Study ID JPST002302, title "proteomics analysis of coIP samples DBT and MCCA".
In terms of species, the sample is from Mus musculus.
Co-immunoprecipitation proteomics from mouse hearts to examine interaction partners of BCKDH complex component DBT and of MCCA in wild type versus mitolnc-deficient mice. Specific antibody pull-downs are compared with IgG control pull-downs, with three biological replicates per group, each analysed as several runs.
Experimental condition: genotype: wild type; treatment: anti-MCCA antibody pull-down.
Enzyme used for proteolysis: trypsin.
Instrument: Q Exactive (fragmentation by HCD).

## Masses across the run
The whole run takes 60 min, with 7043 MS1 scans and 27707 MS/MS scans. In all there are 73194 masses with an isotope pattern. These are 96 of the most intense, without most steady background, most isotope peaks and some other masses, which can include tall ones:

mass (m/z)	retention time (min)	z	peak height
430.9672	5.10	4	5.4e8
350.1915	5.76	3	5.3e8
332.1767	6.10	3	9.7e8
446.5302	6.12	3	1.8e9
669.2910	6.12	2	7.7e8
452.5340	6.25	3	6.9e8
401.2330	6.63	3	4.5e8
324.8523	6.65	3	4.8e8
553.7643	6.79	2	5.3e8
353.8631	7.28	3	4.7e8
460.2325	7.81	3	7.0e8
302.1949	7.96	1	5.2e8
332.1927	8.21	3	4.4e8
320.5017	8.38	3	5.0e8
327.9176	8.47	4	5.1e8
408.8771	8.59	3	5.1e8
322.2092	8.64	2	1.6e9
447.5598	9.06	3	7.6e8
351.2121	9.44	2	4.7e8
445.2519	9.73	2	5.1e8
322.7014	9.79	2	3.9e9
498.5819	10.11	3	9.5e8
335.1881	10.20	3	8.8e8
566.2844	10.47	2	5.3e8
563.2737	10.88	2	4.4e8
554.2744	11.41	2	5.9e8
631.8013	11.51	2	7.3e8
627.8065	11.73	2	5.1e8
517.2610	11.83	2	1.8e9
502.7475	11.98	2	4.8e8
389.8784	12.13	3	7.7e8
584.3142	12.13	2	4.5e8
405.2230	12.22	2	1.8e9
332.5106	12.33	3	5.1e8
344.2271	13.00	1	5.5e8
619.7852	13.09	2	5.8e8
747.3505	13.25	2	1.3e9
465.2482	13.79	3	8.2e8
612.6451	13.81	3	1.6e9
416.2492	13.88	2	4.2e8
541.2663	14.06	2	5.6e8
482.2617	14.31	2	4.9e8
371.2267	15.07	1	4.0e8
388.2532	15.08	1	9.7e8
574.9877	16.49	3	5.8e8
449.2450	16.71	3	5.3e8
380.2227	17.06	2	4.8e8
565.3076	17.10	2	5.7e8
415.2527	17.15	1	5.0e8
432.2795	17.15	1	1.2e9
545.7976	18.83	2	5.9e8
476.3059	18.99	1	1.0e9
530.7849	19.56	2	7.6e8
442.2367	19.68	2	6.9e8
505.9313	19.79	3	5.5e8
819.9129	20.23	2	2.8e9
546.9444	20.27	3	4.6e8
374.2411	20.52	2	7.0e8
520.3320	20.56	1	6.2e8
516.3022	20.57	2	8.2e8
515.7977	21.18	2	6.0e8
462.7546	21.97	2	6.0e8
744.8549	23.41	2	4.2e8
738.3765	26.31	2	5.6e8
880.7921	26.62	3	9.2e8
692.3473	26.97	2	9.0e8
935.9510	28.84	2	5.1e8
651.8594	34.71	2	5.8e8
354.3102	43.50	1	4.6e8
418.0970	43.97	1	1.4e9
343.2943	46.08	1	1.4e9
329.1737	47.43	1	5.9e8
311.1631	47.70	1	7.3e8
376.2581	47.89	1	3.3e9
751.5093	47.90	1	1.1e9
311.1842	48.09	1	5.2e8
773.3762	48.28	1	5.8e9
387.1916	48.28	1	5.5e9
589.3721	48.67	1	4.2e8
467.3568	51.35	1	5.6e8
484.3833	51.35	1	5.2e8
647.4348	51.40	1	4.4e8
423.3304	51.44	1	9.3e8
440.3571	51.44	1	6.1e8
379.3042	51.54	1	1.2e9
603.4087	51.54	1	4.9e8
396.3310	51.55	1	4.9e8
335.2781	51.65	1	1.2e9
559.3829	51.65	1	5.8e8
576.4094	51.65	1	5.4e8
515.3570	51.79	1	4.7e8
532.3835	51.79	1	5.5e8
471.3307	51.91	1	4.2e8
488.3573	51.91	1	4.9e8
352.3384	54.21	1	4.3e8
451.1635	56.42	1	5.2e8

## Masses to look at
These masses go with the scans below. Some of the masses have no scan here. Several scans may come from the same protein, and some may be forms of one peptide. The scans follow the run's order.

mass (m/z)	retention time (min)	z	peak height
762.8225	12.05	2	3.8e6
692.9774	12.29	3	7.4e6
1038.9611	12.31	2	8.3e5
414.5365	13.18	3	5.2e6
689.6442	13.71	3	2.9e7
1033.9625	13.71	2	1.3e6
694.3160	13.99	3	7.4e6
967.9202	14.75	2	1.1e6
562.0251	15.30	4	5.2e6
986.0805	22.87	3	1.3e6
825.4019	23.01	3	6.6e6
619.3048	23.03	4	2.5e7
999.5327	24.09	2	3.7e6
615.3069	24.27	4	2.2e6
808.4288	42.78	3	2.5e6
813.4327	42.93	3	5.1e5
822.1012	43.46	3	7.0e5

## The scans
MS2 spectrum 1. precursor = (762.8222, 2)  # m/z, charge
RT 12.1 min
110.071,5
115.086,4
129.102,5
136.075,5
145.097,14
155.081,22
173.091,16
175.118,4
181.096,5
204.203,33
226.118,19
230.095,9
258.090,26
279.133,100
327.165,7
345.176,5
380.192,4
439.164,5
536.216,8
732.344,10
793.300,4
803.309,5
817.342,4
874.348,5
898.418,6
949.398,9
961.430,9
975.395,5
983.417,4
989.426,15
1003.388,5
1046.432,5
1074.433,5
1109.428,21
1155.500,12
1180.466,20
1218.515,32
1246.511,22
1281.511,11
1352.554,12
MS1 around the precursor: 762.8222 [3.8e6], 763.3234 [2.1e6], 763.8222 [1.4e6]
Candidate: ATATAC(cam)RPC(cam)PC(cam)PY (99%)
Source protein: Basement membrane-specific heparan sulfate proteoglycan core protein (Hspg2, Q05793)
Peak labels: imm Y at 136.075, a2 at 145.097, b2-H2O at 155.081, b2 at 173.091, b3-H2O at 226.118, int. PC(cam)-CO at 230.095, int. PC(cam) at 258.090, y2 at 279.133, b4-H2O at 327.165, b4 at 345.176, y3 at 439.164, y4 at 536.216, b7 at 732.344, y6 at 793.300, y7 at 949.398, a9 at 961.430, b9 at 989.426, y8 at 1109.428, y9 at 1180.466, a11 at 1218.515, b11 at 1246.511, y10 at 1281.511, y11 at 1352.554

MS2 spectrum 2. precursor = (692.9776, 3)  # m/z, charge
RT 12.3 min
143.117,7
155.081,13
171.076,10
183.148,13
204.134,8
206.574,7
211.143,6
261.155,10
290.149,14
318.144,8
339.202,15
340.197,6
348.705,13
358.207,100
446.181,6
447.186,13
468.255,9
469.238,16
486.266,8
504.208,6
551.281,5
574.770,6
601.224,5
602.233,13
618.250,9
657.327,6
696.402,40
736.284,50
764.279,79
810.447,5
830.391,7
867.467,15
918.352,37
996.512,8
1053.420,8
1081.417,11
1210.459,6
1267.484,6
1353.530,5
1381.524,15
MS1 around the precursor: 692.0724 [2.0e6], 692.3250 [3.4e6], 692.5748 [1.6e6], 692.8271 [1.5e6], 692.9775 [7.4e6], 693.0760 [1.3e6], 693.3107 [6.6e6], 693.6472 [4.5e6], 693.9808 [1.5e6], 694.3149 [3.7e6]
Candidate: RC(cam)ESC(cam)APGYEGNPIQPGGK (99%)
Source protein: Basement membrane-specific heparan sulfate proteoglycan core protein (Hspg2, Q05793)
Peak labels: int. PG at 155.081, int. PI-CO at 183.148, y2 at 204.134, int. PI at 211.143, y3 at 261.155, int. PGY at 318.144, int. PIQ at 339.202, y4-H2O at 340.197, y7++ at 348.705, y4 at 358.207, b3 at 446.181, int. PGYE at 447.186, y5-NH3 at 469.238, y5 at 486.266, int. PGYEG at 504.208, int. PGYEGN at 618.250, y13++ at 657.327, y7 at 696.402, a6 at 736.284, b6 at 764.279, y8 at 810.447, y9 at 867.467, b8 at 918.352, y10 at 996.512, a9 at 1053.420, b9 at 1081.417, b10 at 1210.459, b11 at 1267.484, a12 at 1353.530, b12 at 1381.524

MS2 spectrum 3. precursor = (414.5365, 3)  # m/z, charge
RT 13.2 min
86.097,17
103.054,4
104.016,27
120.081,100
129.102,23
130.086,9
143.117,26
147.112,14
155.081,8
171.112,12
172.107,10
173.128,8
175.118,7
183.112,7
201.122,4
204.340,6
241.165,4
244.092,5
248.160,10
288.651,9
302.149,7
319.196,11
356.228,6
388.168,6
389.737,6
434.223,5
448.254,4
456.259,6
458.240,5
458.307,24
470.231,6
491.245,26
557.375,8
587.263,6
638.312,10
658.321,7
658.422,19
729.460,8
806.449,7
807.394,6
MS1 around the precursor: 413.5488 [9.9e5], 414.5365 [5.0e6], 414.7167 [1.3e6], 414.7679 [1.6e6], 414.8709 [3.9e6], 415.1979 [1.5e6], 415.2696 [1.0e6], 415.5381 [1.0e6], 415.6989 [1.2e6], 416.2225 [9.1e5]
Candidate: C(cam)K(me)PGFFGDATK (90%)
Source protein: Basement membrane-specific heparan sulfate proteoglycan core protein (Hspg2, Q05793)
Peak labels: imm F at 120.081, y1-H2O at 129.102, y1-NH3 at 130.086, y1 at 147.112, int. PG at 155.081, int. GDA at 244.092, y2 at 248.160, int. PGF at 302.149, y3 at 319.196, y4 at 434.223, y9++ at 470.231, y5 at 491.245, b5-NH3 at 587.263, y6 at 638.312

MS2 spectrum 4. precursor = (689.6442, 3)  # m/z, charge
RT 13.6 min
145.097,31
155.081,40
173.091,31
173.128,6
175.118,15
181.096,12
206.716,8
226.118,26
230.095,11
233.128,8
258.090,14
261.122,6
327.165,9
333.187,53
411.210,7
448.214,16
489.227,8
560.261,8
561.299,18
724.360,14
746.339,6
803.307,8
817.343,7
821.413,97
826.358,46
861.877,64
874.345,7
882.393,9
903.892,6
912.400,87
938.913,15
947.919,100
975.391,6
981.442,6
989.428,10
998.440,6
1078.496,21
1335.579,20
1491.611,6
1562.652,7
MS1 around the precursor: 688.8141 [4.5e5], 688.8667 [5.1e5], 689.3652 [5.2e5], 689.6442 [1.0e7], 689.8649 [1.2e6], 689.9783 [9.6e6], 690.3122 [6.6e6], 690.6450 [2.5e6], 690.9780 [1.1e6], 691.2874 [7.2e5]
Against scan 1, the neutral mass is about 542.28 Da heavier. Recurring here: that scan's b2 and b9. Shifted by that mass: that scan's y2 to 821.413 (y7 here), y3 to 981.442 (y8 here), y4 to 1078.496 (y9 here), y6 to 1335.579 (y11 here).
Candidate: ATATAC(cam)RPC(cam)PC(cam)PYIDASR (99%)
Source protein: Basement membrane-specific heparan sulfate proteoglycan core protein (Hspg2, Q05793)
Peak labels: a2 at 145.097, b2-H2O at 155.081, b2 at 173.091, y1 at 175.118, b3-H2O at 226.118, int. PC(cam)-CO at 230.095, int. PY-CO at 233.128, int. PC(cam) at 258.090, int. PY at 261.122, b4-H2O at 327.165, y3 at 333.187, y7++ at 411.210, y4 at 448.214, y5 at 561.299, y6 at 724.360, y12++ at 746.339, y7 at 821.413, y13++ at 826.358, y14++ at 861.877, y15-NH3++ at 903.892, y15++ at 912.400, y16-H2O++ at 938.913, y16++ at 947.919, y8 at 981.442, b9 at 989.428, y17++ at 998.440, y9 at 1078.496, y11 at 1335.579

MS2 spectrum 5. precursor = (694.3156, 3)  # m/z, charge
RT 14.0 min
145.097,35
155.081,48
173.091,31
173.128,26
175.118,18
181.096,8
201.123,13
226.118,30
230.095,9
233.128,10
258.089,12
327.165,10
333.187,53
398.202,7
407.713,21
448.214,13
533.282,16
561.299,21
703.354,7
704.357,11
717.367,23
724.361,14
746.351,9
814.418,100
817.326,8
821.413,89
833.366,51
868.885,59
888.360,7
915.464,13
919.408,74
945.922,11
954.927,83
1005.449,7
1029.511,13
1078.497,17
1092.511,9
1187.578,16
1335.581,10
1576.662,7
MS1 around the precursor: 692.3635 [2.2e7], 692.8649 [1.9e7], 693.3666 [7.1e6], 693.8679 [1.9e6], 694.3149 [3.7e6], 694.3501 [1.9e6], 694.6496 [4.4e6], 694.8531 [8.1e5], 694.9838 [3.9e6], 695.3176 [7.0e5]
Relative to scan 4, this peptide measures about 14.01 Da heavier. Recurring here: that scan's y1, y3, y4, y5, y6, y7, y9 and y11. Shifted by that mass, divided by the ion's charge: scan 4's y13++ to 833.366, y14++ to 868.885, y15++ to 919.408, y16++ to 954.927, y17++ to 1005.449.
Candidate: ATATAC(pam)RPC(cam)PC(cam)PYIDASR (75%)
Source protein: Basement membrane-specific heparan sulfate proteoglycan core protein (Hspg2, Q05793), if the peptide is right
Peak labels: a2 at 145.097, b2-H2O at 155.081, b2 at 173.091, y1 at 175.118, b3-H2O at 226.118, int. PC(cam)-CO at 230.095, int. PC(cam) at 258.089, b4-H2O at 327.165, y3 at 333.187, b5-H2O at 398.202, y4 at 448.214, y5 at 561.299, y6 at 724.361, y7 at 821.413, y13++ at 833.366, y14++ at 868.885, y15++ at 919.408, y16-H2O++ at 945.922, y16++ at 954.927, y17++ at 1005.449, y9 at 1078.497, y11 at 1335.581

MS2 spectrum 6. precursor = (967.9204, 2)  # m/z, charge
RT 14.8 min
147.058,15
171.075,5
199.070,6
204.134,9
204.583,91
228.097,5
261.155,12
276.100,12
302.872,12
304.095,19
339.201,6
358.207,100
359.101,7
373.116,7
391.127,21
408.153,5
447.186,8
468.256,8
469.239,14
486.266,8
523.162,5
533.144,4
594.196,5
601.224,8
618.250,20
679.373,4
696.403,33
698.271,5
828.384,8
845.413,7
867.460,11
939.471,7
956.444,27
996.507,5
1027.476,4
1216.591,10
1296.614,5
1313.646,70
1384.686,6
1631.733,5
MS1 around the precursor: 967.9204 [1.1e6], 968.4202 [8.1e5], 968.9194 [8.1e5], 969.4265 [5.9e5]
Relative to scan 2, this peptide measures about 142.08 Da lighter. Shared peaks include that scan's y2, y3, y4, y5, y7, y9 and y10. Shifted by that mass: scan 2's b3 to 304.095 (b2 here).
Candidate: C(cam)E(me)SC(cam)APGYEGNPIQPGGK (90%)
Source protein: Basement membrane-specific heparan sulfate proteoglycan core protein (Hspg2, Q05793)
Peak labels: y2 at 204.134, y3 at 261.155, a2 at 276.100, b2 at 304.095, int. PIQ at 339.201, y4 at 358.207, b3-H2O at 373.116, b3 at 391.127, int. PGYE at 447.186, y5-NH3 at 469.239, y5 at 486.266, b4-H2O at 533.144, int. PGYEGN at 618.250, y7-NH3 at 679.373, y7 at 696.403, y9 at 867.460, y10 at 996.507, y12 at 1216.591, y13-NH3 at 1296.614, y13 at 1313.646, y14 at 1384.686, y16 at 1631.733

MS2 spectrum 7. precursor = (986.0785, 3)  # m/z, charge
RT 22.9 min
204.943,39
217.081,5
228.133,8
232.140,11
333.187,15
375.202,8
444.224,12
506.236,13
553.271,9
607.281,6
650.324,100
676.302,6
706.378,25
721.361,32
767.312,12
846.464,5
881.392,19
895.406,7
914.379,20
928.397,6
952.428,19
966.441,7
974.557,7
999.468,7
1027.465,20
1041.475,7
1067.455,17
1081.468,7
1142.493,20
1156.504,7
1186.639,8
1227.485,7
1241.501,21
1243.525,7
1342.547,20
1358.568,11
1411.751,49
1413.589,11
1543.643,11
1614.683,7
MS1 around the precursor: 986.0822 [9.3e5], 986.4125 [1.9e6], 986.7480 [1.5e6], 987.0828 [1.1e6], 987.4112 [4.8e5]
Candidate: RFSDTC(cam)FLDTDGQATC(pam)DAC(cam)APGYTGR (90%)
Source protein: Basement membrane-specific heparan sulfate proteoglycan core protein (Hspg2, Q05793)
Peak labels: int. DT at 217.081, y2 at 232.140, y3 at 333.187, b4 at 506.236, y5 at 553.271, b5 at 607.281, y6 at 650.324, y7 at 721.361, b6 at 767.312, y8 at 881.392, b7 at 914.379, y9 at 952.428, a8 at 999.468, b8 at 1027.465, y10 at 1067.455, b9 at 1142.493, y11 at 1241.501, y12 at 1342.547, b11 at 1358.568, y13 at 1413.589, b13 at 1543.643, b14 at 1614.683

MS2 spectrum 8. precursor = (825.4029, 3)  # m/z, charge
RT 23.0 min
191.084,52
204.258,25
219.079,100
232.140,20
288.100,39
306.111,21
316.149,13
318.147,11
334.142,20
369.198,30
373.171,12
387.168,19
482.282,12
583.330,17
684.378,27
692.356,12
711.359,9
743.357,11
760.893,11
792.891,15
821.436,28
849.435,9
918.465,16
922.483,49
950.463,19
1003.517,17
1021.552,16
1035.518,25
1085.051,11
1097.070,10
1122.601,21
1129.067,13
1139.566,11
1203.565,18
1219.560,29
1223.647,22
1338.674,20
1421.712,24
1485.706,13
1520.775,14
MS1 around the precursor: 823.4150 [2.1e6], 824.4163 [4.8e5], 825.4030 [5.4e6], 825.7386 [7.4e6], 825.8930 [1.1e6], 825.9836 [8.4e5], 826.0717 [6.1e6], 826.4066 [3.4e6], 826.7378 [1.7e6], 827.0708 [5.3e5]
Candidate: M(ox)ASVGLSDIVM(ox)DTTVTHTTIHGR (99%)
Source protein: Basement membrane-specific heparan sulfate proteoglycan core protein (Hspg2, Q05793)
Peak labels: a2 at 191.084, b2 at 219.079, y2 at 232.140, b3-H2O at 288.100, b3 at 306.111, int. LSD at 316.149, y3 at 369.198, int. GLSD at 373.171, b4-H2O at 387.168, y4 at 482.282, y5 at 583.330, y6 at 684.378, y13-CH4SO++ at 711.359, y13++ at 743.357, y14-CH4SO++ at 760.893, y14++ at 792.891, y7 at 821.436, y15++ at 849.435, y17-CH4SO++ at 918.465, y8 at 922.483, y17++ at 950.463, y19-CH4SO++ at 1003.517, y9 at 1021.552, y19++ at 1035.518, y20++ at 1085.051, y10 at 1122.601, y11 at 1223.647, y12 at 1338.674, y13-CH4SO at 1421.712, y13 at 1485.706, y14-CH4SO at 1520.775

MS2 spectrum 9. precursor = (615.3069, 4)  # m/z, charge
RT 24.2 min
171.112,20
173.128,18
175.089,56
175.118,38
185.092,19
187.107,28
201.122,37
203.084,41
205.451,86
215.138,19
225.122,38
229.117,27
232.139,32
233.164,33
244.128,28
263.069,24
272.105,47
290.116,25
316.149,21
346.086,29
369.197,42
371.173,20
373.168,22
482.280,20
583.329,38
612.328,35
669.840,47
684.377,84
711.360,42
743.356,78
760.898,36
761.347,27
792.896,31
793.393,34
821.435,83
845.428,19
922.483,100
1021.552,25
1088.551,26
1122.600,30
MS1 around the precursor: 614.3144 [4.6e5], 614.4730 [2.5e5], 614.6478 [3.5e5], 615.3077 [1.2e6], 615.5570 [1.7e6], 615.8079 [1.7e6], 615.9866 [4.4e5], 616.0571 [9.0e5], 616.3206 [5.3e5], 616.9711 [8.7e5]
Against scan 8, the neutral mass is about 15.99 Da lighter. Recurring here: that scan's y5, y6, y7, y8, y9, y10, y13++ and y14++. Shifted by that mass: scan 8's b2 to 203.084, b3 to 290.116.
Candidate: MASVGLSDIVM(ox)DTTVTHTTIHGR (99%)
Source protein: Basement membrane-specific heparan sulfate proteoglycan core protein (Hspg2, Q05793)
Peak labels: int. GL at 171.112, int. LS-CO at 173.128, a2 at 175.089, y1 at 175.118, int. SV at 187.107, int. LS at 201.122, b2 at 203.084, int. TI at 215.138, int. DI at 229.117, y2 at 232.139, int. SVG at 244.128, int. M(ox)D at 263.069, b3-H2O at 272.105, b3 at 290.116, int. LSD at 316.149, y3 at 369.197, b4-H2O at 371.173, int. GLSD at 373.168, y4 at 482.280, y5 at 583.329, y11++ at 612.328, y12++ at 669.840, y6 at 684.377, y13-CH4SO++ at 711.360, y13++ at 743.356, b8 at 761.347, y14++ at 792.896, y14++ isotope at 793.393, y7 at 821.435, y8 at 922.483, y9 at 1021.552, y10 at 1122.600

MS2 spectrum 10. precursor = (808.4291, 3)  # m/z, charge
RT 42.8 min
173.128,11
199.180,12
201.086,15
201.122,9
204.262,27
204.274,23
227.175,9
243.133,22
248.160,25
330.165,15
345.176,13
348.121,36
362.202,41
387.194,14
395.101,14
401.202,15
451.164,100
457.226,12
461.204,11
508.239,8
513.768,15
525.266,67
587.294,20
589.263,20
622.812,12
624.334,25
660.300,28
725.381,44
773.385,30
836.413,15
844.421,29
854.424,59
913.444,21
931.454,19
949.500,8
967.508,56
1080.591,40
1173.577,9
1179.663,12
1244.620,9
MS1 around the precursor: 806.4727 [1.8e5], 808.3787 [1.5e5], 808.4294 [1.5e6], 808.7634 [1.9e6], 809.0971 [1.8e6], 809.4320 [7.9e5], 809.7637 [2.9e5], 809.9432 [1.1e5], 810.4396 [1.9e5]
Candidate: AEM(ox)LQALASLEAVLLQ(deam)TVYNTK (99%)
Source protein: Basement membrane-specific heparan sulfate proteoglycan core protein (Hspg2, Q05793)
Peak labels: int. SL-CO at 173.128, int. LL-CO at 199.180, b2 at 201.086, int. SL at 201.122, int. LL at 227.175, int. LE at 243.133, y2 at 248.160, int. SLE at 330.165, y3-NH3 at 345.176, b3 at 348.121, y3 at 362.202, int. ASLE at 401.202, b4 at 461.204, y4-NH3 at 508.239, y4 at 525.266, b5 at 589.263, y5 at 624.334, b6 at 660.300, y6 at 725.381, b7 at 773.385, y7-H2O at 836.413, b8 at 844.421, y7 at 854.424, b9-H2O at 913.444, b9 at 931.454, y8-H2O at 949.500, y8 at 967.508, y9 at 1080.591, b11 at 1173.577, y10 at 1179.663, b12 at 1244.620

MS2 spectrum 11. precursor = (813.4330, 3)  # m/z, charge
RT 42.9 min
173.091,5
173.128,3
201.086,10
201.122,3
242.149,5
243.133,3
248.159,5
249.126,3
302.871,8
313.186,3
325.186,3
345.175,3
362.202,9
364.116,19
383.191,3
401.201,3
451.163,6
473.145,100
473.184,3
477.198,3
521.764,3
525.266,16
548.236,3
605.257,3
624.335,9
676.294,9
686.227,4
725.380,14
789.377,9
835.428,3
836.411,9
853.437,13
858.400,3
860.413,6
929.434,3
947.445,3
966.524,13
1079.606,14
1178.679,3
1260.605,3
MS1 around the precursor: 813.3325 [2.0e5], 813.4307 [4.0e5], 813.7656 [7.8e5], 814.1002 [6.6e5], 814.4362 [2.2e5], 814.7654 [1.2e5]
Relative to scan 10, the neutral mass is about 15.01 Da heavier. Recurring here: scan 10's b2, y2, y3, y4, y5 and y6.
Candidate: AEM(diox)LQALASLEAVLLQTVYNTK (90%)
Source protein: Basement membrane-specific heparan sulfate proteoglycan core protein (Hspg2, Q05793)
Peak labels: a2 at 173.091, int. SL-CO at 173.128, b2 at 201.086, int. SL at 201.122, int. LQ at 242.149, int. LE at 243.133, y2 at 248.159, int. LQA at 313.186, y3-NH3 at 345.175, y3 at 362.202, b3 at 364.116, int. ASLE at 401.201, b4 at 477.198, y4 at 525.266, b5 at 605.257, y5 at 624.335, b6 at 676.294, y6 at 725.380, b7 at 789.377, y7-H2O at 835.428, y7-NH3 at 836.411, y7 at 853.437, b8 at 860.413, b9-H2O at 929.434, b9 at 947.445, y8 at 966.524, y9 at 1079.606, y10 at 1178.679, b12 at 1260.605

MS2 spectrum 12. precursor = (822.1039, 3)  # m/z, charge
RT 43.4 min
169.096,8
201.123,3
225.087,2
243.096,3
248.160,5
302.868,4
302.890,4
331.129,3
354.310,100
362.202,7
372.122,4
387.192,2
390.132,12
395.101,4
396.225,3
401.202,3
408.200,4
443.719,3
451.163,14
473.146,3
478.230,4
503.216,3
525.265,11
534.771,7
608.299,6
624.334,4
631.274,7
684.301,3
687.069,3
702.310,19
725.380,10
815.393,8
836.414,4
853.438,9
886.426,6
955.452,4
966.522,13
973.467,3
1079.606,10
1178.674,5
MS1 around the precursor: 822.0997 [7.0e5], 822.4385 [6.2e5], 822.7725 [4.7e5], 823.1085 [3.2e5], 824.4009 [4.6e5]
Compared with scan 10, the neutral mass is about 41.02 Da heavier. Shared peaks include scan 10's y2, y3, y4, y5 and y6.
Candidate: (ac)-AEM(ox)LQALASLEAVLLQTVYNTK (85%)
Source protein: Basement membrane-specific heparan sulfate proteoglycan core protein (Hspg2, Q05793)
Peak labels: int. SL at 201.123, b2-H2O at 225.087, b2 at 243.096, y2 at 248.160, y3 at 362.202, b3-H2O at 372.122, b3 at 390.132, int. ASLE at 401.202, int. TVYN at 478.230, b4 at 503.216, y4 at 525.265, y5 at 624.334, b5 at 631.274, b6-H2O at 684.301, b6 at 702.310, y6 at 725.380, b7 at 815.393, y7-NH3 at 836.414, y7 at 853.438, b8 at 886.426, b9-H2O at 955.452, y8 at 966.522, b9 at 973.467, y9 at 1079.606, y10 at 1178.674

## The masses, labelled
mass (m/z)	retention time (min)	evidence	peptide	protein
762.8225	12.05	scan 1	ATATAC(cam)RPC(cam)PC(cam)PY	Hspg2
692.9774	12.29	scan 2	RC(cam)ESC(cam)APGYEGNPIQPGGK	Hspg2
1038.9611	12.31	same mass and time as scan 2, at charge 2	RC(cam)ESC(cam)APGYEGNPIQPGGK	Hspg2
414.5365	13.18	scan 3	C(cam)K(me)PGFFGDATK	Hspg2
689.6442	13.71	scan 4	ATATAC(cam)RPC(cam)PC(cam)PYIDASR	Hspg2
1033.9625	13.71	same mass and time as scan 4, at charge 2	ATATAC(cam)RPC(cam)PC(cam)PYIDASR	Hspg2
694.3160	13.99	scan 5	ATATAC(pam)RPC(cam)PC(cam)PYIDASR (uncertain)	Hspg2, if the peptide is right
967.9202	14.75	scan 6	C(cam)E(me)SC(cam)APGYEGNPIQPGGK	Hspg2
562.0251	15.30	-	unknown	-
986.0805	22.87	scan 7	RFSDTC(cam)FLDTDGQATC(pam)DAC(cam)APGYTGR	Hspg2
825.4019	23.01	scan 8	M(ox)ASVGLSDIVM(ox)DTTVTHTTIHGR	Hspg2
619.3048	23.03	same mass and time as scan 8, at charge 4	M(ox)ASVGLSDIVM(ox)DTTVTHTTIHGR	Hspg2
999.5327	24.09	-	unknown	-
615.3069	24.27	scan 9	MASVGLSDIVM(ox)DTTVTHTTIHGR	Hspg2
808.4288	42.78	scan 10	AEM(ox)LQALASLEAVLLQ(deam)TVYNTK	Hspg2
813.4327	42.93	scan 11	AEM(diox)LQALASLEAVLLQTVYNTK	Hspg2
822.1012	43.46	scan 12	(ac)-AEM(ox)LQALASLEAVLLQTVYNTK	Hspg2

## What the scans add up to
- Scans 1, 2, 3, 4, 6, 7, 8, 9, 10, 11 and 12: 8 peptides of Basement membrane-specific heparan sulfate proteoglycan core protein (Hspg2, Q05793). These scans cover residues 680-724 and 795-868 of its 3707 residues. Scan 5 may belong here too.